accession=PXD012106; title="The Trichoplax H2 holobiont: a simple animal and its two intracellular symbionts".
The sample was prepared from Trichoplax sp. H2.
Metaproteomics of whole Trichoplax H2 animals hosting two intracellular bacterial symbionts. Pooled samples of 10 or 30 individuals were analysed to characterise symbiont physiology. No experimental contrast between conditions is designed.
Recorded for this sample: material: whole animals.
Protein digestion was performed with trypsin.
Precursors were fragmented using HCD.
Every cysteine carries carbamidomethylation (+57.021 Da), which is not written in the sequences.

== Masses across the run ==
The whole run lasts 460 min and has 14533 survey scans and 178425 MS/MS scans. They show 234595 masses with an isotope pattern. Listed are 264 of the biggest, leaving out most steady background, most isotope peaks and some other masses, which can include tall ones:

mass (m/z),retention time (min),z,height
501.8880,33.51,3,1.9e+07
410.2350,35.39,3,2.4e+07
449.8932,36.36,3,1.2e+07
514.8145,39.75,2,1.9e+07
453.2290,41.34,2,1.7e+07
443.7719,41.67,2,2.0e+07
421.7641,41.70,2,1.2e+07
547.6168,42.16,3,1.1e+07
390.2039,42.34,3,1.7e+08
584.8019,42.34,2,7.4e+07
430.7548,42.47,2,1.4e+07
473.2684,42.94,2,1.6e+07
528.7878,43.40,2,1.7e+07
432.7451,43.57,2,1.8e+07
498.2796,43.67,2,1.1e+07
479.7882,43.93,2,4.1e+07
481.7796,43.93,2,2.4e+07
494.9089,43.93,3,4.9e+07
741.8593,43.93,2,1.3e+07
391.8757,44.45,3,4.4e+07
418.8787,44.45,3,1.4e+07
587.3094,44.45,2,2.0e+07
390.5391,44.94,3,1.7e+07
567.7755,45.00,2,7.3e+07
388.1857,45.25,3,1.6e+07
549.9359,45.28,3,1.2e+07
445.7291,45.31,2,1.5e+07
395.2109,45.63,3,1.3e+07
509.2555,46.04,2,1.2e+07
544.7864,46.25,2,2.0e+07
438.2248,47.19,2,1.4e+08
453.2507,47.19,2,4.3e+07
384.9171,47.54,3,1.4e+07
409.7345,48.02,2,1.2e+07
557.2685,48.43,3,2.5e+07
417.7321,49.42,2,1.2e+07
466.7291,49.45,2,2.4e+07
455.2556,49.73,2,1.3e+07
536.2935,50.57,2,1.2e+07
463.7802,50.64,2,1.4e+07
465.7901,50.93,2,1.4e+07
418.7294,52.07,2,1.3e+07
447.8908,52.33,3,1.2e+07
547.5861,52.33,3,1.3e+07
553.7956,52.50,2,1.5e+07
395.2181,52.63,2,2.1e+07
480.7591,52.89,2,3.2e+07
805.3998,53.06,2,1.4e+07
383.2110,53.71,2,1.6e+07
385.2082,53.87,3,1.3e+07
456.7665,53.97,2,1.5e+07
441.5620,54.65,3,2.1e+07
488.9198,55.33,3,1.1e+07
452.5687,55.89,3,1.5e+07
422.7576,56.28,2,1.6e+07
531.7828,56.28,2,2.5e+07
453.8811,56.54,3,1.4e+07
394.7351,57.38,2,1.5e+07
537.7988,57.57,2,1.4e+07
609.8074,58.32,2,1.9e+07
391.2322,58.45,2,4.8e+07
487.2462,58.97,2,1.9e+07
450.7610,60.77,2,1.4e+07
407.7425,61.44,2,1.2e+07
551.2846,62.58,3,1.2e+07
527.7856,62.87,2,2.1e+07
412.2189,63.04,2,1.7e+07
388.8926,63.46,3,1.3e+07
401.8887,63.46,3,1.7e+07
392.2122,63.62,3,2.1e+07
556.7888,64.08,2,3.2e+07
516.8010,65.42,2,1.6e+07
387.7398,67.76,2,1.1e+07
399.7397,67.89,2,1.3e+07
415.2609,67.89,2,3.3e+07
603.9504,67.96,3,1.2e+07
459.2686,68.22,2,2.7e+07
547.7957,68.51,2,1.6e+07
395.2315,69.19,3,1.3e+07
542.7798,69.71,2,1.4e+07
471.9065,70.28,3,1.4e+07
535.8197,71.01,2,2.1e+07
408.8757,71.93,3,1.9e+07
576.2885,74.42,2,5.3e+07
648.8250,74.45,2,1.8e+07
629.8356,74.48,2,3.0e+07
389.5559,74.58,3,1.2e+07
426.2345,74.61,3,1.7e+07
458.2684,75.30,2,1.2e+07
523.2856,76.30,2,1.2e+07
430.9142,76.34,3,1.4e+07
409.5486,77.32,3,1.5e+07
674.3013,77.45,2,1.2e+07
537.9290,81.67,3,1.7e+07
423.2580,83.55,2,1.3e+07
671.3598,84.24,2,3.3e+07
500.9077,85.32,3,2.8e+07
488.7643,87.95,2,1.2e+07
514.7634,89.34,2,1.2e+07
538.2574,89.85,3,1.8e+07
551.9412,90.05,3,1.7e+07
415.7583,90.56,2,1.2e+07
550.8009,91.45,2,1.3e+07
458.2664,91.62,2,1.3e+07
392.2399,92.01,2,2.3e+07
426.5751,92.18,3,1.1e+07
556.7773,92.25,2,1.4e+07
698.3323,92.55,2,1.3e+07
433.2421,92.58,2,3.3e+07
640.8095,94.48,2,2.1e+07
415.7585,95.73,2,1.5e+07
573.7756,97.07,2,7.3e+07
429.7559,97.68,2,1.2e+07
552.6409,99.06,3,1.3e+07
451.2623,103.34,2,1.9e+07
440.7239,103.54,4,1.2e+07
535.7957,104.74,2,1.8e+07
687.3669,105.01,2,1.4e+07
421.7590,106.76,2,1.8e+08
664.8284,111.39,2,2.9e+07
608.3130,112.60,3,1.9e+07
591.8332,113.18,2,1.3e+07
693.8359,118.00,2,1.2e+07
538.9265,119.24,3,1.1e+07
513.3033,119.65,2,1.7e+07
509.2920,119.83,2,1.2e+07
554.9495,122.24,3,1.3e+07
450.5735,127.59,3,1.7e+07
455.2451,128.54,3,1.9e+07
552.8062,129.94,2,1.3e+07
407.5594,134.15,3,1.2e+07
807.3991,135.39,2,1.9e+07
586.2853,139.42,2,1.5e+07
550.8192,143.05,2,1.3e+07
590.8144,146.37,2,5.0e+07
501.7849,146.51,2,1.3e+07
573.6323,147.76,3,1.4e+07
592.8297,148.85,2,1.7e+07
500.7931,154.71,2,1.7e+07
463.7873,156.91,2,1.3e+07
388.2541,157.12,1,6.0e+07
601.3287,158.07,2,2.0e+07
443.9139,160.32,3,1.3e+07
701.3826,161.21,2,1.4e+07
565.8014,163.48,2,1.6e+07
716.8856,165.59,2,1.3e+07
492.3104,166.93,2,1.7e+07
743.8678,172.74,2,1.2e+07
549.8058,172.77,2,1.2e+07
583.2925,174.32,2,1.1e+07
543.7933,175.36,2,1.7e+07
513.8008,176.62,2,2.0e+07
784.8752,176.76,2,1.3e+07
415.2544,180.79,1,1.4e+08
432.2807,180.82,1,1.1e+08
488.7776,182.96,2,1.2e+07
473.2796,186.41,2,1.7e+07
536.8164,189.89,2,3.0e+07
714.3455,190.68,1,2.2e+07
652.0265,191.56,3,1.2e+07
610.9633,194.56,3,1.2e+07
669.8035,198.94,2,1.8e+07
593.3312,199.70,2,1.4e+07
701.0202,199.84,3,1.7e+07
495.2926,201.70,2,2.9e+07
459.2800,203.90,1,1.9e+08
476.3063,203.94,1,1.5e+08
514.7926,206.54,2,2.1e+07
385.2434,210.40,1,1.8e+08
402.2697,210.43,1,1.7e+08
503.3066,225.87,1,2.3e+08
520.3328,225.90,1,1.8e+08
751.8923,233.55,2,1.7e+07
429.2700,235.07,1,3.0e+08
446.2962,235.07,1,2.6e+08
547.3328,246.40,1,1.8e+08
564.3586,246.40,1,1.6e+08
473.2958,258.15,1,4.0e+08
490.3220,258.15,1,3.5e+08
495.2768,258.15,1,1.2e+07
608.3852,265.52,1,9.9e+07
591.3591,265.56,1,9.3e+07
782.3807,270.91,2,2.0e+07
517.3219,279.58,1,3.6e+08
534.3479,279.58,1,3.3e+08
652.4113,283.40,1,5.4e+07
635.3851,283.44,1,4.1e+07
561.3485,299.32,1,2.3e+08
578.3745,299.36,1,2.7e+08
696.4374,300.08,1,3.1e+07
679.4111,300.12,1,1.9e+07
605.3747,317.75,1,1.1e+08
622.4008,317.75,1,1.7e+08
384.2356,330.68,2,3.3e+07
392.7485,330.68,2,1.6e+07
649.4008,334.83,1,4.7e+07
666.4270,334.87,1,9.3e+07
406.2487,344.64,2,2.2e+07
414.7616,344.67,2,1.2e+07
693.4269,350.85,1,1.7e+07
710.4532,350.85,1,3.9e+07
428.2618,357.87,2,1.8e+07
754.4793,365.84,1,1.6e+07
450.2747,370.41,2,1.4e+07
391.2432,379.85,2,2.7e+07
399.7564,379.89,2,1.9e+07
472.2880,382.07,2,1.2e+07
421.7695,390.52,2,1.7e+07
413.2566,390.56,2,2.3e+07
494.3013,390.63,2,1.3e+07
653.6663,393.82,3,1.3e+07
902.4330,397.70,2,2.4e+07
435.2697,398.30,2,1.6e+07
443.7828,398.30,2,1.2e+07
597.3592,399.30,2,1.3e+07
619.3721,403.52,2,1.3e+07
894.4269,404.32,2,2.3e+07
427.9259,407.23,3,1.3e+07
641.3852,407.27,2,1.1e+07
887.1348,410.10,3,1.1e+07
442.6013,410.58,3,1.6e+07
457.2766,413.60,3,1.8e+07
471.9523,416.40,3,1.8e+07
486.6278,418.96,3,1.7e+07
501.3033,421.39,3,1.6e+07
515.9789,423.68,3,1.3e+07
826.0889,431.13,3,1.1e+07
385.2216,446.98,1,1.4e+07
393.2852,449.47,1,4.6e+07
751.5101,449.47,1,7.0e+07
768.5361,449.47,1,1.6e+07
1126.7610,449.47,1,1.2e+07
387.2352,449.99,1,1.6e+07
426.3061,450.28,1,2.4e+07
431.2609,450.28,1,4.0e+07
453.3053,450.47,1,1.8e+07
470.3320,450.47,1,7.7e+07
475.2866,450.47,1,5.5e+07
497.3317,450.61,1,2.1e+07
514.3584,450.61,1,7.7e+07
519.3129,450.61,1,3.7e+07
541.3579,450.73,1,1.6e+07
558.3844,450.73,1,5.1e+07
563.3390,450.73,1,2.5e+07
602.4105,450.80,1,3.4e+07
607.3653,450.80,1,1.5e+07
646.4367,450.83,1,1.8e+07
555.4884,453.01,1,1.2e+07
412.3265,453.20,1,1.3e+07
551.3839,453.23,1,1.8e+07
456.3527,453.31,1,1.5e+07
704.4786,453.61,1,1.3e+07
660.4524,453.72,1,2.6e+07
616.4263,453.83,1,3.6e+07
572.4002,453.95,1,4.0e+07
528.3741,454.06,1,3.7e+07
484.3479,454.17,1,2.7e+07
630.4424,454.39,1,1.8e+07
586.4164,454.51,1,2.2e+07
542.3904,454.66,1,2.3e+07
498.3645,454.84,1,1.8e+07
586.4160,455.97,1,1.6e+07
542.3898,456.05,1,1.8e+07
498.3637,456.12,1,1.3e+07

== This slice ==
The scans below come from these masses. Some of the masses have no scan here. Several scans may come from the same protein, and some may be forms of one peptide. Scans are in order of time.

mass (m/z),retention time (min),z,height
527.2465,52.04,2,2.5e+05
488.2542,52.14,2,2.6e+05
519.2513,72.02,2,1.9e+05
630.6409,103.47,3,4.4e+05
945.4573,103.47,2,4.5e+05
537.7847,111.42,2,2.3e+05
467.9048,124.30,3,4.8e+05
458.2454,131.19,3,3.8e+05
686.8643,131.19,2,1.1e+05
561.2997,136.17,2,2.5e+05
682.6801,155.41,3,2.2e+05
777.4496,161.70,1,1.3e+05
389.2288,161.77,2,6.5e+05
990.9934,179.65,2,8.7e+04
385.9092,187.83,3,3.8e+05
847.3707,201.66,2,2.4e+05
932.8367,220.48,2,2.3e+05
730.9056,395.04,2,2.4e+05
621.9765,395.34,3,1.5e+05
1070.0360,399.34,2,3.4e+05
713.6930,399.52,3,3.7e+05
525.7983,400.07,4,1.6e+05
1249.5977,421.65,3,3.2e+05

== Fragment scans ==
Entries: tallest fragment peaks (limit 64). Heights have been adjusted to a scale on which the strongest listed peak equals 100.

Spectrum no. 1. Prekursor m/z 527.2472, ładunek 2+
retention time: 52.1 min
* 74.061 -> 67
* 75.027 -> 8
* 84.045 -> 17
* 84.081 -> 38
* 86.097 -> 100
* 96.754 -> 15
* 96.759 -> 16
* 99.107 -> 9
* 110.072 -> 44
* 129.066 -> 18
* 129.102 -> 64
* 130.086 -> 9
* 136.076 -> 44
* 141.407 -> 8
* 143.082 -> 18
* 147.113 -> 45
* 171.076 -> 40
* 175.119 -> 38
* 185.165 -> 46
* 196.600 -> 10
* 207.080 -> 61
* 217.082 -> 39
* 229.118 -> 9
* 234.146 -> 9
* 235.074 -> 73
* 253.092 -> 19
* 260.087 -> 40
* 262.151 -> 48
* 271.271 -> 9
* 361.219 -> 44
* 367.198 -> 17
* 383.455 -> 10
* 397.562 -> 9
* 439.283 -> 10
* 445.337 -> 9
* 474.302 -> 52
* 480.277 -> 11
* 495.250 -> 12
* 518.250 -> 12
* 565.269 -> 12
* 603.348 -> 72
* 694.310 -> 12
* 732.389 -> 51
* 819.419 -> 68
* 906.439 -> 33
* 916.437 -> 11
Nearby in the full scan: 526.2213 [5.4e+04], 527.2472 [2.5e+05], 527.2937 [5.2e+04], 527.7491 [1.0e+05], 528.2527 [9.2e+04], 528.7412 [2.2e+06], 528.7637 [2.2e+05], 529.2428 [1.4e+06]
Hits:
  M[Oxidation]SSEEIVSR (firm, 99%)
Peak annotations:
175.12 y1+
262.15 y2+
361.22 y3+
474.30 y4+
603.35 y5+
732.39 y6+
819.42 y7+
906.44 y8+
235.07 b2+
171.08 b2-CH4SO+
207.08 a2+
495.25 prec-CH4SO++
518.25 prec-H2O++
217.08 internal SE
84.05 E-H2O immonium
86.10 L/I immonium

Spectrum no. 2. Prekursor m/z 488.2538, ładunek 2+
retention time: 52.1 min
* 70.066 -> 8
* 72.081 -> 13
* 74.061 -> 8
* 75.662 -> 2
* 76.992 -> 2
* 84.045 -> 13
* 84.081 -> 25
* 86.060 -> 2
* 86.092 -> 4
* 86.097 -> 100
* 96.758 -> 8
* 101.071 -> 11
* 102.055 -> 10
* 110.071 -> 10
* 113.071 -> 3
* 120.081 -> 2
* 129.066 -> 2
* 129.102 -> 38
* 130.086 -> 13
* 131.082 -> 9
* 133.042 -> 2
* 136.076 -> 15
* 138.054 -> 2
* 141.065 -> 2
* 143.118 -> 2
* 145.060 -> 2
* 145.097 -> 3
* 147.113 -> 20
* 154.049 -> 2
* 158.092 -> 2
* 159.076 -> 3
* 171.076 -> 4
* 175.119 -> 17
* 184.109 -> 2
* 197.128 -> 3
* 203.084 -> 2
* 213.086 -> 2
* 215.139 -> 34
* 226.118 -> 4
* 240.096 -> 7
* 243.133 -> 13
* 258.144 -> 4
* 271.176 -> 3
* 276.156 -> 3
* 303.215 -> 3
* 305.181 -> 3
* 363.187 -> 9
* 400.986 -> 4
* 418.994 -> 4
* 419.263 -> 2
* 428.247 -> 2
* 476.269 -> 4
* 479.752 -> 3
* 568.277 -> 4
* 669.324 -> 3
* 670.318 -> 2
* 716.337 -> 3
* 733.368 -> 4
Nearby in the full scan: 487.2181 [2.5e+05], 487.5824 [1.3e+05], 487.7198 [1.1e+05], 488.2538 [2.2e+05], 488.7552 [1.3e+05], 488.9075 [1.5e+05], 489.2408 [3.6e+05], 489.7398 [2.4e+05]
Hits:
  LEQELSEK (fair, 80%)
Peak annotations:
147.11 y1+
276.16 y2+
363.19 y3+
476.27 y4+
733.37 y6+
243.13 b2+
129.10 y1-H2O+
130.09 y1-NH3+
258.14 y2-H2O+
716.34 y6-NH3+
215.14 a2+
84.05 E-H2O immonium
84.08 K-NH3 immonium
86.10 L/I immonium
101.07 Q immonium
102.06 E immonium

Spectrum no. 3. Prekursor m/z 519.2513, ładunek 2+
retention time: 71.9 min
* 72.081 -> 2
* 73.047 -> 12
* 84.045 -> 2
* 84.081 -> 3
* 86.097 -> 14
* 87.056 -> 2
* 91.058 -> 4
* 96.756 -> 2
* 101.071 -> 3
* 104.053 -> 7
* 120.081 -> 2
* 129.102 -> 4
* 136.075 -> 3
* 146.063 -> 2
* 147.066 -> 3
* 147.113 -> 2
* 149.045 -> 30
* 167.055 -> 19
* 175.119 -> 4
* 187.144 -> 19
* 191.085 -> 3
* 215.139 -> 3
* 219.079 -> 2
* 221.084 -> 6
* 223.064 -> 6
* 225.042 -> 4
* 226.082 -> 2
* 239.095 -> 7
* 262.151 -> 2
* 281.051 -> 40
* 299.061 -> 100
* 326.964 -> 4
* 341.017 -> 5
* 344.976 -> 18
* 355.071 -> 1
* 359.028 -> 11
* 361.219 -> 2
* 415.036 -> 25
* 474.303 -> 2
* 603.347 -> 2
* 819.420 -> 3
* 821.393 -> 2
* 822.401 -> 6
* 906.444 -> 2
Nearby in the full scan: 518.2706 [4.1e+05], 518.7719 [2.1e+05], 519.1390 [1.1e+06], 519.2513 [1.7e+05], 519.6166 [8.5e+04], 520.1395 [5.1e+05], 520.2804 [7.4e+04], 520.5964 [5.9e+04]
Relative to scan 1, the neutral mass is about 15.99 Da lighter. Recurring here: that scan's y1+, y2+, y3+, y4+, y5+, y7+ and y8+. Shifted by that mass: that scan's b2+ to 219.08.
Hits:
  MSSEEIVSR (good, 90%)
Peak annotations:
175.12 y1+
262.15 y2+
361.22 y3+
474.30 y4+
603.35 y5+
819.42 y7+
906.44 y8+
219.08 b2+
191.09 a2+
72.08 V immonium
84.05 E-H2O immonium
86.10 L/I immonium
104.05 M immonium

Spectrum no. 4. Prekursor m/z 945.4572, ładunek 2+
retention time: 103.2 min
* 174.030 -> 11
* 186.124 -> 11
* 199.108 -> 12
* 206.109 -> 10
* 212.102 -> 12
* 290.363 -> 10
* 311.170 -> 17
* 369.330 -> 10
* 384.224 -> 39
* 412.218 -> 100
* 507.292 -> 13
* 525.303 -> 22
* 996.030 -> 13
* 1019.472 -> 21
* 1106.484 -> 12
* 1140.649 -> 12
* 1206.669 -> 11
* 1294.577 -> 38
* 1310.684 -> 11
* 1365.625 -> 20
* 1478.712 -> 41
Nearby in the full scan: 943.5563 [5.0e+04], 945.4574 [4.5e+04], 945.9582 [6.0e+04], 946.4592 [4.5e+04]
Hits:
  TPNVIASTSPQESTTDNK (good, 90%)
Peak annotations:
1019.47 y9+
1106.48 y10+
1294.58 y12+
1365.63 y13+
1478.71 y14+
199.11 b2+
412.22 b4+
525.30 b5+
507.29 b5-H2O+
384.22 a4+
212.10 internal PN
311.17 internal PNV

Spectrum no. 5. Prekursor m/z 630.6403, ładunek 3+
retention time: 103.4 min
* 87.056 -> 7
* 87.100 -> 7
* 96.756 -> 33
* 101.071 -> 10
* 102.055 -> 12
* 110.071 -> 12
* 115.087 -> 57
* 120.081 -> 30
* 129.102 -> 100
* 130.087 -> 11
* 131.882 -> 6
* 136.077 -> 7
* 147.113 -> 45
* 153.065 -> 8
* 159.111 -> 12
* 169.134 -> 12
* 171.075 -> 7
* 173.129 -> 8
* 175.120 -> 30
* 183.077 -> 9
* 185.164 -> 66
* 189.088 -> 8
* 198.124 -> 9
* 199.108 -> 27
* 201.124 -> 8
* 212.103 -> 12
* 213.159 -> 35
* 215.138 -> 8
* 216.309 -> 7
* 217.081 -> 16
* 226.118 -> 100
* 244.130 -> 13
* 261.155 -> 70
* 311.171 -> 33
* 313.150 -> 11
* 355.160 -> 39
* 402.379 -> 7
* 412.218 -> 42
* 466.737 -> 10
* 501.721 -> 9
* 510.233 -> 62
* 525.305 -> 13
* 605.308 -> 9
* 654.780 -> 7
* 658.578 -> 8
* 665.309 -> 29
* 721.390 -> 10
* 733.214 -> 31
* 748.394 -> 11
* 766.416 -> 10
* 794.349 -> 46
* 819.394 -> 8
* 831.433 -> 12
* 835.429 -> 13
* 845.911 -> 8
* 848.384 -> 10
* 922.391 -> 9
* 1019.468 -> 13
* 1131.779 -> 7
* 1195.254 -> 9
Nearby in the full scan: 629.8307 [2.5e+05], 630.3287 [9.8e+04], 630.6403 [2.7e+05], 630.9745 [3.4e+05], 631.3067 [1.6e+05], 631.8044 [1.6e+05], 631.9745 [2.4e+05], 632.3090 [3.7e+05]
Same neutral mass as scan 4, in a different charge state and at about the same time. Shared peaks include scan 4's b2+, b4+, b5+ and y9+.
Hits:
  TPNVIASTSPQESTTDNK (firm, 99%)
Peak annotations:
147.11 y1+
261.16 y2+
665.31 y6+
794.35 y7+
1019.47 y9+
510.23 y9++
199.11 b2+
313.15 b3+
412.22 b4+
525.31 b5+
129.10 y1-H2O+
130.09 y1-NH3+
244.13 y2-NH3+
501.72 y9-NH3++
766.42 b8-H2O+
311.17 internal PNV
355.16 internal PQE
87.06 N immonium
101.07 Q immonium
102.06 E immonium

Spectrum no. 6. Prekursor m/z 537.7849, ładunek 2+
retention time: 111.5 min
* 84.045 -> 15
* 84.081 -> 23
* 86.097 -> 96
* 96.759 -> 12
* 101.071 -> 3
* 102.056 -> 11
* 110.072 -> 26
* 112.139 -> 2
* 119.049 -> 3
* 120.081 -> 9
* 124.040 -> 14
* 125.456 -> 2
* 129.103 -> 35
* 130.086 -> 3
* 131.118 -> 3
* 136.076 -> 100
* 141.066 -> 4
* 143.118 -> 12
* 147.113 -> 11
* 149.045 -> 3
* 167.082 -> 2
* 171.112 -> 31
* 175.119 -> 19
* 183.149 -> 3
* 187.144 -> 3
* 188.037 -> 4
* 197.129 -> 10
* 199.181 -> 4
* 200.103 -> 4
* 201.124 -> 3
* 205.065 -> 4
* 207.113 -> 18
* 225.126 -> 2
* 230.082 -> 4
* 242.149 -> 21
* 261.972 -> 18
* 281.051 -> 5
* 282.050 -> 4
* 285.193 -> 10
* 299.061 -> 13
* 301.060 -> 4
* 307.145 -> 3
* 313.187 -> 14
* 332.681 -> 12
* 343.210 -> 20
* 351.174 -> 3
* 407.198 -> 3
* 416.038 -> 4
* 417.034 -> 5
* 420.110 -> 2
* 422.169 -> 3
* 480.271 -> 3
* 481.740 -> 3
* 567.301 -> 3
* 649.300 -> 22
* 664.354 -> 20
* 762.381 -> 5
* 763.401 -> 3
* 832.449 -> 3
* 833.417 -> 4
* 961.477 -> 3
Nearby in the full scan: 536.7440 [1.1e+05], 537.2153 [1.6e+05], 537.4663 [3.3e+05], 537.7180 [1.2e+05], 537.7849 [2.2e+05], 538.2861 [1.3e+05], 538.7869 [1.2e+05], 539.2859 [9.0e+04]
Hits:
  LGAAIINCDK (firm, 99%)
Peak annotations:
147.11 y1+
422.17 y3+
649.30 y5+
762.38 y6+
833.42 y7+
961.48 y9+
171.11 b2+
242.15 b3+
313.19 b4+
129.10 y1-H2O+
130.09 y1-NH3+
143.12 a2+
285.19 a4+
200.10 internal GAA
84.08 K-NH3 immonium
86.10 L/I immonium

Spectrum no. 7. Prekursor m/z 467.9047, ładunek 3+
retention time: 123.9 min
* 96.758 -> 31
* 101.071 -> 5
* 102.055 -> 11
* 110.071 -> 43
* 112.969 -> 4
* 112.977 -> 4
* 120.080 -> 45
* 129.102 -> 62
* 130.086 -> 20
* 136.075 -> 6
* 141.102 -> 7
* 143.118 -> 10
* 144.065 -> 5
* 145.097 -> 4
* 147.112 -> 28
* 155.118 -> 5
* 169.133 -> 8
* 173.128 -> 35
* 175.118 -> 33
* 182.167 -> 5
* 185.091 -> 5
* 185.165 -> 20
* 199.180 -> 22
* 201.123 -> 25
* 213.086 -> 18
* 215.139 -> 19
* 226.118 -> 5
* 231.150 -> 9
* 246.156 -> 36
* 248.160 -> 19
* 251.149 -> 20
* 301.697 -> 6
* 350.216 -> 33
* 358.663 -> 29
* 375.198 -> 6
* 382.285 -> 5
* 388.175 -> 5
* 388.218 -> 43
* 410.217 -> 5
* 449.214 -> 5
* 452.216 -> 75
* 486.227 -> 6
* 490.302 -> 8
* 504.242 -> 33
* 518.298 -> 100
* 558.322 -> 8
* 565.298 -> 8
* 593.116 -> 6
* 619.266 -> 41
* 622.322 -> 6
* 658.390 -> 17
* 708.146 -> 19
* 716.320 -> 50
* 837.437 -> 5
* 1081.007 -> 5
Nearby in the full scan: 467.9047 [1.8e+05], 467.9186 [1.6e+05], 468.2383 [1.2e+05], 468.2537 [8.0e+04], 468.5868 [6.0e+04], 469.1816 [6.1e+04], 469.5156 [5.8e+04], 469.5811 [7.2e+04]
Hits:
  KIEFPAPDEEAR (firm, 99%)
Peak annotations:
175.12 y1+
246.16 y2+
375.20 y3+
504.24 y4+
619.27 y5+
716.32 y6+
358.66 y6++
518.30 b4+
486.23 y4-H2O+
490.30 a4+
102.06 E immonium
120.08 F immonium

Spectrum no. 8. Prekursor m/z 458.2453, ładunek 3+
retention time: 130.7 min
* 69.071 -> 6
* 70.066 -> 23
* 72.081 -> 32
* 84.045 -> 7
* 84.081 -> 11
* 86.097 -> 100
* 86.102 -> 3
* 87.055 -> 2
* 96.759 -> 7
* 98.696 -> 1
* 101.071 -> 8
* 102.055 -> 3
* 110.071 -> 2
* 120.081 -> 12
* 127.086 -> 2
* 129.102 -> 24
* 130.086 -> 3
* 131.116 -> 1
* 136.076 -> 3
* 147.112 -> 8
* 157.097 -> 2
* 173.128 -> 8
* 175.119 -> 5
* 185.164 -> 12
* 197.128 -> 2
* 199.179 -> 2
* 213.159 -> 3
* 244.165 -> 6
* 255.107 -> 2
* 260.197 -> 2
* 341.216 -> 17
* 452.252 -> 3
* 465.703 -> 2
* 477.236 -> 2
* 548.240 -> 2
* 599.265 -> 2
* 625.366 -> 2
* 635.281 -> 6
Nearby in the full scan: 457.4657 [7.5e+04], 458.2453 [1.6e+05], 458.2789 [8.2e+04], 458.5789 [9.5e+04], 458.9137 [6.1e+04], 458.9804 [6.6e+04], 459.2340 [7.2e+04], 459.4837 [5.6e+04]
Hits:
  DRFESIGVQPPK (firm, 99%)
Peak annotations:
147.11 y1+
244.17 y2+
341.22 y3+
625.37 y6+
548.24 b4+
635.28 b5+
129.10 y1-H2O+
130.09 y1-NH3+
452.25 y4-NH3+
255.11 b2-NH3+
157.10 internal GV
477.24 internal FESI
70.07 P immonium
72.08 V immonium
84.05 E-H2O immonium
84.08 K-NH3 immonium
86.10 L/I immonium
101.07 Q immonium
102.06 E immonium
120.08 F immonium

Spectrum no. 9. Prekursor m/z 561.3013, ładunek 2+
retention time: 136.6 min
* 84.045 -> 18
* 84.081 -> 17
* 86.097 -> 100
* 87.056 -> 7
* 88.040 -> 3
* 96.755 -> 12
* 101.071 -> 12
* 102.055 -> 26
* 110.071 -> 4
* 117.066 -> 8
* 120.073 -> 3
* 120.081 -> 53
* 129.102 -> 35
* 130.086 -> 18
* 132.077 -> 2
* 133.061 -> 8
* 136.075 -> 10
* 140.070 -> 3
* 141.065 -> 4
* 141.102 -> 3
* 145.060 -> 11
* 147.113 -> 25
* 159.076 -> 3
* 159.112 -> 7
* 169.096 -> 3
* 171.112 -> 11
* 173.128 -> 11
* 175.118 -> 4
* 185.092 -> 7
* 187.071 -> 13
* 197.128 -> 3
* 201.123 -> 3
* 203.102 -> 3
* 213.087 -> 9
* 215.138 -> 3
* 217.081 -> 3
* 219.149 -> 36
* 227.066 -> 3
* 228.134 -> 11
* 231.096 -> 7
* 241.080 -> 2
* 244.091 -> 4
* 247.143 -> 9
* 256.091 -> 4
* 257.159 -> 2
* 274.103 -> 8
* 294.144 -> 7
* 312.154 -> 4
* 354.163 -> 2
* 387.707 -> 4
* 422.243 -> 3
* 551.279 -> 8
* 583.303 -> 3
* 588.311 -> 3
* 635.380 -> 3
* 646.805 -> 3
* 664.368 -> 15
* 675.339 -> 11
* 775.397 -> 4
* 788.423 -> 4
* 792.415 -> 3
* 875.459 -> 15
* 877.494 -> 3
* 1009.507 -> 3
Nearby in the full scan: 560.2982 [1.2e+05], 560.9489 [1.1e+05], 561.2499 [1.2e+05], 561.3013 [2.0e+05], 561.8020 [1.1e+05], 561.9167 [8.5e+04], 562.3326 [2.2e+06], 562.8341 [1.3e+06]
Hits:
  FVSLSANEVR (fair, 70%)
Peak annotations:
175.12 y1+
588.31 y5+
675.34 y6+
788.42 y7+
875.46 y8+
247.14 b2+
257.16 y2-NH3+
219.15 a2+
84.05 E-H2O immonium
86.10 L/I immonium
87.06 N immonium
102.06 E immonium
120.08 F immonium

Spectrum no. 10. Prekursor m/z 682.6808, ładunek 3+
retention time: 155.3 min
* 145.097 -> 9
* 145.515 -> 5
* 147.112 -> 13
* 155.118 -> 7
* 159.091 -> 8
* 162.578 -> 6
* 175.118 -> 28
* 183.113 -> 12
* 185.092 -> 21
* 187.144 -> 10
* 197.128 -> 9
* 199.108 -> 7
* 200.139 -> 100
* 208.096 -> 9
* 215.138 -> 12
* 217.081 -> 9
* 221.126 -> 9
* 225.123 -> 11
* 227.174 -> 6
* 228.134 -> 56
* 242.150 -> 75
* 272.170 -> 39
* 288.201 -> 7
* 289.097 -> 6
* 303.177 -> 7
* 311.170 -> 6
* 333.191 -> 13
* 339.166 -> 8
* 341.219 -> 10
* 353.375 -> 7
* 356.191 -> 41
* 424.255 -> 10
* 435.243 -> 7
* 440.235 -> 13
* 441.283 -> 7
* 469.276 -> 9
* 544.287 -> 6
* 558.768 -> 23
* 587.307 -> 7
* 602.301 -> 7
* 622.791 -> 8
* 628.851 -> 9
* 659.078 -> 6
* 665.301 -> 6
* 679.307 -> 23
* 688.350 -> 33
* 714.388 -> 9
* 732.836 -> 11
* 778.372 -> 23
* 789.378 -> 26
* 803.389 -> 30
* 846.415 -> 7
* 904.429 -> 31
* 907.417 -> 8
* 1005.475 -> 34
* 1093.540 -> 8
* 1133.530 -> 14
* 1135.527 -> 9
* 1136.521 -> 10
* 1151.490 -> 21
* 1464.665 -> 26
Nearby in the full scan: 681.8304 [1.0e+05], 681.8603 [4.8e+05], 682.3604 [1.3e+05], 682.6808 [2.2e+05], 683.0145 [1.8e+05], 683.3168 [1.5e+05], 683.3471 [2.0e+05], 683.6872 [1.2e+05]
Hits:
  LQNLITTEQTTDTFHQR (firm, 99%)
Peak annotations:
175.12 y1+
303.18 y2+
440.24 y3+
587.31 y4+
688.35 y5+
904.43 y7+
1005.48 y8+
1133.53 y9+
1464.67 y12+
732.84 y12++
789.38 y13++
602.30 y15+++
242.15 b2+
356.19 b3+
469.28 b4+
622.79 y10-H2O++
225.12 b2-NH3+
339.17 b3-NH3+
441.28 a4+
187.14 internal IT-CO
197.13 internal IT-H2O
200.14 internal NL-CO
215.14 internal IT
217.08 internal TD
227.17 internal LI
228.13 internal NL
341.22 internal NLI

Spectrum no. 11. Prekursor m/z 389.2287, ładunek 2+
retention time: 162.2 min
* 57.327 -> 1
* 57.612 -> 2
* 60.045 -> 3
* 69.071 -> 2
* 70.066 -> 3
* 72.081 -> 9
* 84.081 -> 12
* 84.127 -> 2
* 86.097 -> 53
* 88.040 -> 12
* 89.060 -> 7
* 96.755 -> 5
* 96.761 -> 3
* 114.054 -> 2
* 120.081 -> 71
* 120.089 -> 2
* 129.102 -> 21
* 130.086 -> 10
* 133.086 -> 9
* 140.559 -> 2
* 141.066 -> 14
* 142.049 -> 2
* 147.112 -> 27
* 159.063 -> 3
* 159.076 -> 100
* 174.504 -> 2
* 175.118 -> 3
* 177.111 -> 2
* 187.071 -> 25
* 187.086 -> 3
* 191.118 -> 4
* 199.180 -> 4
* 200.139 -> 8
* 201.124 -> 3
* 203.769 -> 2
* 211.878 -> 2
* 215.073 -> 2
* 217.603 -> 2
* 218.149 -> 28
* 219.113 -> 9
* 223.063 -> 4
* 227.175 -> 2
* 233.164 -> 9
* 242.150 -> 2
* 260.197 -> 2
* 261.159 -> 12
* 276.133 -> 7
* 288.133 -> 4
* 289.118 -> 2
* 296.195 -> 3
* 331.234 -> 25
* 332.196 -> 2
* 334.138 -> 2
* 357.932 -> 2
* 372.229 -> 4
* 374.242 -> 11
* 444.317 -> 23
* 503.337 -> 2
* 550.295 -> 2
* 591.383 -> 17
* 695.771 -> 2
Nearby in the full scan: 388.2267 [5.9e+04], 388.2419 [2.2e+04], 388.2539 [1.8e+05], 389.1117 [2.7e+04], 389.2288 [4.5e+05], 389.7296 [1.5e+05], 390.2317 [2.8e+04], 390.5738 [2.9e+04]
Hits:
  DAFLLAK (firm, 98%)
Peak annotations:
147.11 y1+
218.15 y2+
331.23 y3+
444.32 y4+
591.38 y5+
296.20 y5++
187.07 b2+
334.14 b3+
129.10 y1-H2O+
130.09 y1-NH3+
200.14 y2-H2O+
201.12 y2-NH3+
88.04 a1+
159.08 a2+
191.12 internal AF-CO
199.18 internal LL-CO
219.11 internal AF
227.18 internal LL
233.16 internal FL-CO
261.16 internal FL
332.20 internal AFL
374.24 internal FLL
84.08 K-NH3 immonium
86.10 L/I immonium
120.08 F immonium

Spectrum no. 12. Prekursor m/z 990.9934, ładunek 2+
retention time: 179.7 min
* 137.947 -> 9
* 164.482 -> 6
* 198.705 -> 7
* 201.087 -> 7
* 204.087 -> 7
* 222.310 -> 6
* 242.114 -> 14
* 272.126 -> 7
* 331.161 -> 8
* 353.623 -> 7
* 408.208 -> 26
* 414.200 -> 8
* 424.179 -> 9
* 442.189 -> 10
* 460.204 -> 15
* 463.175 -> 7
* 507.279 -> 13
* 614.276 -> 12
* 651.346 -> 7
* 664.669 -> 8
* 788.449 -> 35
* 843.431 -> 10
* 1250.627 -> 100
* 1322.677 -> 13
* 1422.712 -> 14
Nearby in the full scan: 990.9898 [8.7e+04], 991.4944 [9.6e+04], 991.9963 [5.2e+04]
Hits:
  STAAEVTAPYSDPAIVSSSK (good, 90%)
Peak annotations:
408.21 y4+
507.28 y5+
788.45 y8+
1250.63 y12+
1422.71 y14+
331.16 b4+
460.20 b5+
242.11 b3-H2O+
442.19 b5-H2O+
201.09 internal AE
272.13 internal AAE

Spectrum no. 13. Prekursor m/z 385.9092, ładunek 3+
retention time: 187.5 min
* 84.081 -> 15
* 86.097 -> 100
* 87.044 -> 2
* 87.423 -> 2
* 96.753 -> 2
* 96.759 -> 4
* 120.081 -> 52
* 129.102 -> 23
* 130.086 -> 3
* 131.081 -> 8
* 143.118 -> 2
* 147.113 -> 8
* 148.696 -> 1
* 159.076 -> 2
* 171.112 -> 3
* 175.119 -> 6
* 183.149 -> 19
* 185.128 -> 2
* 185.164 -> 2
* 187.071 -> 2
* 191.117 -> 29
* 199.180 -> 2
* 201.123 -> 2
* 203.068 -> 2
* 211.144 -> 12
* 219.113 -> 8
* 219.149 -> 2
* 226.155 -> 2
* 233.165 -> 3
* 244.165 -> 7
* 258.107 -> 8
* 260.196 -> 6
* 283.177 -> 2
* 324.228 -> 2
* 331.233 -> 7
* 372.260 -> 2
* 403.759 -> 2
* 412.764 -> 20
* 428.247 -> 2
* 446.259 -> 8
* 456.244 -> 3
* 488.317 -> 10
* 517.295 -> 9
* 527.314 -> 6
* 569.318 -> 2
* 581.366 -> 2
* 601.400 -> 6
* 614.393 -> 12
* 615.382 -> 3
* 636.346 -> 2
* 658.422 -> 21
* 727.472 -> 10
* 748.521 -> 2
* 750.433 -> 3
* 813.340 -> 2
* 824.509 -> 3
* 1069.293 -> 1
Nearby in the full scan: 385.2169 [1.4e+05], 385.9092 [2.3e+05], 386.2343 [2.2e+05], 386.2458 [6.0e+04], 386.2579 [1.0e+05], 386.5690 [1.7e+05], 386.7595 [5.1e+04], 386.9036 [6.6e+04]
Hits:
  AFLPLLEKPK (firm, 99%)
Peak annotations:
147.11 y1+
244.17 y2+
372.26 y3+
614.39 y5+
727.47 y6+
412.76 y7++
219.11 b2+
129.10 y1-H2O+
130.09 y1-NH3+
226.16 y2-H2O+
403.76 y7-H2O++
191.12 a2+
183.15 internal LP-CO
211.14 internal LP
324.23 internal LPL
581.37 internal PLLEK
84.08 K-NH3 immonium
86.10 L/I immonium
120.08 F immonium

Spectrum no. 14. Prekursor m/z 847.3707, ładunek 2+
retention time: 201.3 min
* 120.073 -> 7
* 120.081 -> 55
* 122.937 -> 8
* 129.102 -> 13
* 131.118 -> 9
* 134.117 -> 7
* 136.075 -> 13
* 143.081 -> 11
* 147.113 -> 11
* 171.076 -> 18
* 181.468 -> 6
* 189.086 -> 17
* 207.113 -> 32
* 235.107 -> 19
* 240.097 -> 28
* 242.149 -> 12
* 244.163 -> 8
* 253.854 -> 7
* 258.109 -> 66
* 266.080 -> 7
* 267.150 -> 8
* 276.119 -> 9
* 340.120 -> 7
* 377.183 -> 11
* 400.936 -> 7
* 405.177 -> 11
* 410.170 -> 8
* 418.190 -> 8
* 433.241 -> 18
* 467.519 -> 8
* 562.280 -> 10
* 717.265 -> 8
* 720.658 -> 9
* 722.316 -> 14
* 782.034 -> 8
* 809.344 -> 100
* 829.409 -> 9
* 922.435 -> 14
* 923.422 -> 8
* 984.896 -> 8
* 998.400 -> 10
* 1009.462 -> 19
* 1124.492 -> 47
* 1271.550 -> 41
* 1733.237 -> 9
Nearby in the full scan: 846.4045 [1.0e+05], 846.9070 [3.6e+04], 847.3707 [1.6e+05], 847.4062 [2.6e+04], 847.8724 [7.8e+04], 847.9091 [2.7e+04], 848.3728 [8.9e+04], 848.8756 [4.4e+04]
Hits:
  STSFFDSISCEANTK (firm, 99%)
Peak annotations:
147.11 y1+
433.24 y4+
562.28 y5+
722.32 y6+
809.34 y7+
405.18 y7++
922.44 y8+
1009.46 y9+
1124.49 y10+
1271.55 y11+
189.09 b2+
276.12 b3+
129.10 y1-H2O+
171.08 b2-H2O+
258.11 b3-H2O+
207.11 internal SF-CO
235.11 internal SF
410.17 internal FFD
120.08 F immonium

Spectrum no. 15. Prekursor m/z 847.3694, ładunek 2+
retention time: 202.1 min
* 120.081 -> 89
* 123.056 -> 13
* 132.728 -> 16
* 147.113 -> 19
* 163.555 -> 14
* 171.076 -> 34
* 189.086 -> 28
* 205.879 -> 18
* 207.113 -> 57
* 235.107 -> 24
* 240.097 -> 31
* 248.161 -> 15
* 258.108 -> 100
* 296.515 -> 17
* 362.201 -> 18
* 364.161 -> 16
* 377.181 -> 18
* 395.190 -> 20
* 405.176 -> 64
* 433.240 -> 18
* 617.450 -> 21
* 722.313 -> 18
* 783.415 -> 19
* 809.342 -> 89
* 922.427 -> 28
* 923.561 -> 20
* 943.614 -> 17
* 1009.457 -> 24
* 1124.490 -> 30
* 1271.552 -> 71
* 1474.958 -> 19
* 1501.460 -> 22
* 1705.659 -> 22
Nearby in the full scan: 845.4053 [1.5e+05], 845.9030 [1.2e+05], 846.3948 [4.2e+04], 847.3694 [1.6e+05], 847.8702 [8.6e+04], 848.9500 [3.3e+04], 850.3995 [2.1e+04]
The same precursor as scan 14. Recurring here: scan 14's y4+, y6+, y7+, y7++, y8+, y9+, y10+ and y11+.
Hits:
  STSFFDSISCEANTK (firm, 99%)
Peak annotations:
147.11 y1+
248.16 y2+
362.20 y3+
433.24 y4+
722.31 y6+
809.34 y7+
405.18 y7++
922.43 y8+
1009.46 y9+
1124.49 y10+
1271.55 y11+
189.09 b2+
171.08 b2-H2O+
258.11 b3-H2O+
207.11 internal SF-CO
235.11 internal SF
120.08 F immonium

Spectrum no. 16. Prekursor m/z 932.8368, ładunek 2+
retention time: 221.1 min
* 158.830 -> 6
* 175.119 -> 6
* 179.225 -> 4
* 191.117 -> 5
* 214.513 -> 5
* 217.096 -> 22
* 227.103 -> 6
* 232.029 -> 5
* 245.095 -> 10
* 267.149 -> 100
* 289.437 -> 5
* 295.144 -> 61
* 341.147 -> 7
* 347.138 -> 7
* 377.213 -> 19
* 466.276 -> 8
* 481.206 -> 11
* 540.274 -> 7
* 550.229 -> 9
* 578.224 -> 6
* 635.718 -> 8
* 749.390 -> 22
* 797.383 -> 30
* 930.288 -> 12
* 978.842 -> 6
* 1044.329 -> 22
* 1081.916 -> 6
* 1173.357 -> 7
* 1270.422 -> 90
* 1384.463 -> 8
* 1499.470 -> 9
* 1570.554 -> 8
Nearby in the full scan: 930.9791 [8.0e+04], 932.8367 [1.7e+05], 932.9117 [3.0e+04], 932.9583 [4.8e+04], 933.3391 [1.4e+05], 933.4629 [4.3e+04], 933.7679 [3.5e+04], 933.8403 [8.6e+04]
Hits: unidentified

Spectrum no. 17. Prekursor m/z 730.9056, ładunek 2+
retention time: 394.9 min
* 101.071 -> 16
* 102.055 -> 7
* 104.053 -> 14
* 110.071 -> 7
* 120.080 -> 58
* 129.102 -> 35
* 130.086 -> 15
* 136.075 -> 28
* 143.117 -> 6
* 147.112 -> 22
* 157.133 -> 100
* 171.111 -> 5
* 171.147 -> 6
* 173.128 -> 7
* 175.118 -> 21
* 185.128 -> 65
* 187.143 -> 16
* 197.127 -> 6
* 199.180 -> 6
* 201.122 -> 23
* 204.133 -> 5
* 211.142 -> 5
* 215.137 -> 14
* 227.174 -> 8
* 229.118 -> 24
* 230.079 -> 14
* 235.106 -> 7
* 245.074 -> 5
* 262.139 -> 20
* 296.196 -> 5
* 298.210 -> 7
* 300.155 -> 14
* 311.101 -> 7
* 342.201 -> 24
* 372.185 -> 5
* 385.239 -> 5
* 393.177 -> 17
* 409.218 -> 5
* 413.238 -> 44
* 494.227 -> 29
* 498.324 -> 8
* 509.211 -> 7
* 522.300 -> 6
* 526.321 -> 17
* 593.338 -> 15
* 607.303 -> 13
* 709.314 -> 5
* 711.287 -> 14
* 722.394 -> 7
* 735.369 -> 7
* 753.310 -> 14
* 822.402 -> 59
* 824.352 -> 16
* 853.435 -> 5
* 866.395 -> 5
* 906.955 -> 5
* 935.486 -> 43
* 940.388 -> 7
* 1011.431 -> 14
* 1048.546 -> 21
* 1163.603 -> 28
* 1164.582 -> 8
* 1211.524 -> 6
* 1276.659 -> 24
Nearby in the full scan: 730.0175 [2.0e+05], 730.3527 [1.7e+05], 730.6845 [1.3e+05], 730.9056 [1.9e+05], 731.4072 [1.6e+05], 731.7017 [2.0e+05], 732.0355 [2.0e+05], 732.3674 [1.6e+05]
Hits:
  AIIDLISQLTMDK (firm, 99%)
Peak annotations:
147.11 y1+
262.14 y2+
393.18 y3+
494.23 y4+
607.30 y5+
735.37 y6+
822.40 y7+
935.49 y8+
1163.60 y10+
1276.66 y11+
185.13 b2+
298.21 b3+
413.24 b4+
526.32 b5+
129.10 y1-H2O+
130.09 y1-NH3+
157.13 a2+
498.32 a5+
722.39 prec-NH3++
173.13 internal IS-CO
187.14 internal LT-CO
197.13 internal LT-H2O
199.18 internal II-CO
201.12 internal IS
215.14 internal LT
227.17 internal II
229.12 internal ID
342.20 internal IID
101.07 Q immonium
104.05 M immonium

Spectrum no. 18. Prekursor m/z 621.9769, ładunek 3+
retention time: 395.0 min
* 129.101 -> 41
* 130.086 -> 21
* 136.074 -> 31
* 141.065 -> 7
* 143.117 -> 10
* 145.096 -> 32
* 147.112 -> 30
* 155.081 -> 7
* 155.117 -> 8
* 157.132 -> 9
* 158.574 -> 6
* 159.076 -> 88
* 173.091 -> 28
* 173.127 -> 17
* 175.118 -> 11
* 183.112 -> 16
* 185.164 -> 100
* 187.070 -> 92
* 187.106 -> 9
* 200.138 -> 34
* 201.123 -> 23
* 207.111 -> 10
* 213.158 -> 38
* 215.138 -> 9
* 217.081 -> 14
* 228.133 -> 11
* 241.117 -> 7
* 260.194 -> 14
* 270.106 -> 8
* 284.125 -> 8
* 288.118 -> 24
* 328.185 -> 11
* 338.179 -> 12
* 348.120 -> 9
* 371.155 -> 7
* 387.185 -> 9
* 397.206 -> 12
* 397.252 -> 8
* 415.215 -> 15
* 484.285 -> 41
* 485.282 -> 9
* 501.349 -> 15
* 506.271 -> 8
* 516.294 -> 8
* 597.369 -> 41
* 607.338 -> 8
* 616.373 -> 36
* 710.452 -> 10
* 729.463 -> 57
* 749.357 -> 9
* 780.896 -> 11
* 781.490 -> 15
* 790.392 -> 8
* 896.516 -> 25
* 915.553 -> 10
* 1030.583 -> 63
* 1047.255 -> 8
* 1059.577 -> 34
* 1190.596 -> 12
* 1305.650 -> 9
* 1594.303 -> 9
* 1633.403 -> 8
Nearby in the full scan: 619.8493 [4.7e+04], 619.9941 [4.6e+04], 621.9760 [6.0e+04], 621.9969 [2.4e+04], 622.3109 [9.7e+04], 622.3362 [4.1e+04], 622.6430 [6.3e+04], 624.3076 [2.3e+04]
Hits:
  DAVTATDMYDAIISHLK (firm, 98%)
Peak annotations:
147.11 y1+
260.19 y2+
397.25 y3+
484.29 y4+
597.37 y5+
710.45 y6+
781.49 y7+
896.52 y8+
1059.58 y9+
1305.65 y11+
187.07 b2+
387.19 b4+
129.10 y1-H2O+
130.09 y1-NH3+
159.08 a2+
270.11 internal ATD-H2O
288.12 internal ATD
338.18 internal ISH
348.12 internal TDM
136.07 Y immonium

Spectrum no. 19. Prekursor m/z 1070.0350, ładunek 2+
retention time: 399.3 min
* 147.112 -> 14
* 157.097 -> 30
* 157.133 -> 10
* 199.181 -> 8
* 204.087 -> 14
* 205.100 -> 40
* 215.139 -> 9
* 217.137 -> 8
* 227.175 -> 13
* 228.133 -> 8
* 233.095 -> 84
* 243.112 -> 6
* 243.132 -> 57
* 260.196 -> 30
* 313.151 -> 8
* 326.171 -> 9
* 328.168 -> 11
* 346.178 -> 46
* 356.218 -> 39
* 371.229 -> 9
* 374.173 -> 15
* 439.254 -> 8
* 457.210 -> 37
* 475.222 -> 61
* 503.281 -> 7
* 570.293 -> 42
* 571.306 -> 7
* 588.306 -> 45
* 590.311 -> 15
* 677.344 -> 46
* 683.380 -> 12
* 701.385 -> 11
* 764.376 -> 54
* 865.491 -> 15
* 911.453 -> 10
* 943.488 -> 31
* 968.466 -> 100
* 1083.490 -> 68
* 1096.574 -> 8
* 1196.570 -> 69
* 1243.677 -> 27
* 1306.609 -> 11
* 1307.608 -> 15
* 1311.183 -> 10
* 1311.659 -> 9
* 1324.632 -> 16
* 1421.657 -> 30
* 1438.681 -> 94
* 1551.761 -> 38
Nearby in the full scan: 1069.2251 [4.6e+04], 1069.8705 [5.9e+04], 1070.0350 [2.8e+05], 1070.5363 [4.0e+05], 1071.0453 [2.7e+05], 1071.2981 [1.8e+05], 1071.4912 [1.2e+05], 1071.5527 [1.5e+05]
Hits:
  TMLELLNQLDGFSSSNEIK (firm, 99%)
Peak annotations:
147.11 y1+
260.20 y2+
503.28 y4+
590.31 y5+
677.34 y6+
764.38 y7+
968.47 y9+
1083.49 y10+
1196.57 y11+
1324.63 y12+
1438.68 y13+
1551.76 y14+
233.10 b2+
346.18 b3+
475.22 b4+
588.31 b5+
701.39 b6+
943.49 b8+
371.23 y3-H2O+
1307.61 y12-NH3+
1421.66 y13-NH3+
328.17 b3-H2O+
457.21 b4-H2O+
570.29 b5-H2O+
683.38 b6-H2O+
205.10 a2+
199.18 internal LL-CO
215.14 internal LE-CO
227.18 internal LL
228.13 internal LN
243.13 internal LE
356.22 internal LEL
374.17 internal MLE

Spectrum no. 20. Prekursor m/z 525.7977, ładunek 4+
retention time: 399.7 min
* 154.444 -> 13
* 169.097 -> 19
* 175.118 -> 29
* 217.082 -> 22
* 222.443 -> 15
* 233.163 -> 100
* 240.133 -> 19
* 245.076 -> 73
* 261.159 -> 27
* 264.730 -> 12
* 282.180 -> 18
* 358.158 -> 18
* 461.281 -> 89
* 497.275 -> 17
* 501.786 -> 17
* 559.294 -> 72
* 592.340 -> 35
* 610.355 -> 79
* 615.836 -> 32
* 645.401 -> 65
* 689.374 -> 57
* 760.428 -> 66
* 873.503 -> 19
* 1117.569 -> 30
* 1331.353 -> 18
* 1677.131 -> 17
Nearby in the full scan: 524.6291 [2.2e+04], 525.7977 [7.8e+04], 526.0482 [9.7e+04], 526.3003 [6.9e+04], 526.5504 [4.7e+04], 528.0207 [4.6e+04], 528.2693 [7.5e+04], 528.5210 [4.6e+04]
Hits:
  EKAPAIIFIDELDAIGTKR (firm, 99%)
Peak annotations:
175.12 y1+
461.28 y4+
645.40 y6+
760.43 y7+
873.50 y8+
501.79 y9++
1117.57 y10+
559.29 y10++
615.84 y11++
689.37 y12++
497.28 b5+
610.36 b6+
240.13 b2-H2O+
592.34 b6-H2O+
169.10 internal AP
217.08 internal DE-CO
233.16 internal IF-CO
245.08 internal DE
261.16 internal IF
282.18 internal PAI
358.16 internal IDE

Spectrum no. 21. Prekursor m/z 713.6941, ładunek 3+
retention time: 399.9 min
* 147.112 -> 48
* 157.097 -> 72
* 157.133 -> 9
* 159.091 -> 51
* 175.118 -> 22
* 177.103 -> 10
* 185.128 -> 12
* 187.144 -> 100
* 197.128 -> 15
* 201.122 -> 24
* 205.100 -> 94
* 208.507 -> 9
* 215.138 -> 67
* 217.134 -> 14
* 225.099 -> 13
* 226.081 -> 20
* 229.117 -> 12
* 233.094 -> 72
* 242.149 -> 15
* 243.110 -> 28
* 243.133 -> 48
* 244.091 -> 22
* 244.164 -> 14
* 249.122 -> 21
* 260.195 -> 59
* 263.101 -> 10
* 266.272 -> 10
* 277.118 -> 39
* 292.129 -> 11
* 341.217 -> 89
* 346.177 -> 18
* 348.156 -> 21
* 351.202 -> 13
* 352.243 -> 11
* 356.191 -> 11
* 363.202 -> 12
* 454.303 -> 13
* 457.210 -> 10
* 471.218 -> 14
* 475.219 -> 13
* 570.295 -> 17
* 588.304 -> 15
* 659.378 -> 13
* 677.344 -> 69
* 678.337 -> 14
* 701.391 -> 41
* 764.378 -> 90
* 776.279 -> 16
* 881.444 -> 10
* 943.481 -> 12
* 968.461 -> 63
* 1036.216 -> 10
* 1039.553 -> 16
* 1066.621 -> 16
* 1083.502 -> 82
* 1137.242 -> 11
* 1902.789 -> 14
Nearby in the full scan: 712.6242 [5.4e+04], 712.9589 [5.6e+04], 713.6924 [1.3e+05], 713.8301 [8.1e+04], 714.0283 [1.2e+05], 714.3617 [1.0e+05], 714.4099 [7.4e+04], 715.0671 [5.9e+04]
The same neutral mass as scan 19, in a different charge state. Recurring here: that scan's b6+, b8+, y1+, y2+, y6+, y7+, y9+ and y10+.
Hits:
  TMLELLNQLDGFSSSNEIK (firm, 99%)
Peak annotations:
147.11 y1+
260.20 y2+
677.34 y6+
764.38 y7+
968.46 y9+
1083.50 y10+
233.09 b2+
346.18 b3+
475.22 b4+
588.30 b5+
701.39 b6+
943.48 b8+
457.21 b4-H2O+
570.30 b5-H2O+
1039.55 b9-NH3+
205.10 a2+
201.12 internal LD-CO
215.14 internal LE-CO
226.08 internal NE-H2O
229.12 internal LD
242.15 internal QL
243.11 internal NQ
243.13 internal LE
244.09 internal NE
292.13 internal GFS
341.22 internal LLN
356.19 internal LNQ
471.22 internal NQLD

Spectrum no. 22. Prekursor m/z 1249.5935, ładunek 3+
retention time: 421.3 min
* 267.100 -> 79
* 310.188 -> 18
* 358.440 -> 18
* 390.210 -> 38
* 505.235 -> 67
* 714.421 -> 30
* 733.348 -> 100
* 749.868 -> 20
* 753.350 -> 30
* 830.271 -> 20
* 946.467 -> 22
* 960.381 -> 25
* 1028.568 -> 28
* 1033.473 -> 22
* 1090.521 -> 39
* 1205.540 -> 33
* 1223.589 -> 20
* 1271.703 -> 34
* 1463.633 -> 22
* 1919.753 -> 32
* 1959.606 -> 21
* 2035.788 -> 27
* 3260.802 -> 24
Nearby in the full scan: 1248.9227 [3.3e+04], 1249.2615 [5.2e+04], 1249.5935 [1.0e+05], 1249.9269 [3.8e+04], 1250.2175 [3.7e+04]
Hits:
  QLPYLVSNLIEILDVDPDDEEEDGSNVDLDSQR via the M+2 peak (good, 90%)
Peak annotations:
390.21 y3+
505.24 y4+
733.35 y6+
946.47 y8+
1033.47 y9+
1090.52 y10+
1205.54 y11+
1463.63 y13+
1919.75 y17+
960.38 y17++
714.42 b6+
1028.57 b9+

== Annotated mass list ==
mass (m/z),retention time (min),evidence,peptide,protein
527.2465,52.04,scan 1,M[Oxidation]SSEEIVSR,AAA+ ATPase domain-containing protein (B3RLD8)
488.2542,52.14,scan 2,LEQELSEK (uncertain),"FFD box profile domain-containing protein (B3S6N3), if the peptide is right"
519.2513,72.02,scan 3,MSSEEIVSR,AAA+ ATPase domain-containing protein (B3RLD8)
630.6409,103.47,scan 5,TPNVIASTSPQESTTDNK,FFD box profile domain-containing protein (B3S6N3)
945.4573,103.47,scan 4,TPNVIASTSPQESTTDNK,FFD box profile domain-containing protein (B3S6N3)
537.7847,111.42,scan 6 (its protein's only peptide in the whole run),LGAAIINCDK,Cytidyltransferase-like domain-containing protein (B3RQL6) (rests on one peptide)
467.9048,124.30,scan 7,KIEFPAPDEEAR,AAA+ ATPase domain-containing protein (B3RLD8)
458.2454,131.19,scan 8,DRFESIGVQPPK,AAA+ ATPase domain-containing protein (B3RLD8)
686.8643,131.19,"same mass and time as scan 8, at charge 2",DRFESIGVQPPK,AAA+ ATPase domain-containing protein (B3RLD8)
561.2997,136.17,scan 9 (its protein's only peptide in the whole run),FVSLSANEVR (uncertain),"Seipin (B3S587), if the peptide is right (rests on one peptide)"
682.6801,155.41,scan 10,LQNLITTEQTTDTFHQR,Nitric oxide synthase (B3S994)
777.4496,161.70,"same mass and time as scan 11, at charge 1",DAFLLAK,AAA+ ATPase domain-containing protein (B3RLD8)
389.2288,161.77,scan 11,DAFLLAK,AAA+ ATPase domain-containing protein (B3RLD8)
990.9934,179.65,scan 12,STAAEVTAPYSDPAIVSSSK,FFD box profile domain-containing protein (B3S6N3)
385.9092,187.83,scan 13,AFLPLLEKPK,Uncharacterized protein (B3S8U0)
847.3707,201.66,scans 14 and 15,STSFFDSISCEANTK,FFD box profile domain-containing protein (B3S6N3)
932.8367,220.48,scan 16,unknown,-
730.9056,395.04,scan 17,AIIDLISQLTMDK,Uncharacterized protein (B3S8U0)
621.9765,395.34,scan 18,DAVTATDMYDAIISHLK,Nitric oxide synthase (B3S994)
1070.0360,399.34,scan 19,TMLELLNQLDGFSSSNEIK,AAA+ ATPase domain-containing protein (B3RLD8)
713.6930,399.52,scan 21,TMLELLNQLDGFSSSNEIK,AAA+ ATPase domain-containing protein (B3RLD8)
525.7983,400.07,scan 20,EKAPAIIFIDELDAIGTKR,AAA+ ATPase domain-containing protein (B3RLD8)
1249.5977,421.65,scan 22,QLPYLVSNLIEILDVDPDDEEEDGSNVDLDSQR via the M+2 peak,AAA+ ATPase domain-containing protein (B3RLD8)

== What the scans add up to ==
- Scans 1, 3, 7, 8, 11, 19, 20, 21 and 22: 7 peptides of AAA+ ATPase domain-containing protein (TRIADDRAFT_49668, B3RLD8, Trichoplax adhaerens). These scans cover residues 1-9, 50-82, 175-186, 235-260, 274-292 and 316-327 of its 404 residues.
- Scans 4, 5, 12, 14 and 15: 3 peptides of FFD box profile domain-containing protein (TRIADDRAFT_64222, B3S6N3, Trichoplax adhaerens). These scans cover residues 85-104, 198-215 and 366-380 of its 463 residues. Scan 2 may belong here too.
- Scans 10 and 18: 2 peptides of Nitric oxide synthase (TRIADDRAFT_31504, B3S994, Trichoplax adhaerens). These scans cover residues 18-34 and 146-162 of its 1112 residues.
- Scans 13 and 17: 2 peptides of Uncharacterized protein (TRIADDRAFT_31297, B3S8U0, Trichoplax adhaerens). These scans cover residues 129-138 and 220-232 of its 246 residues.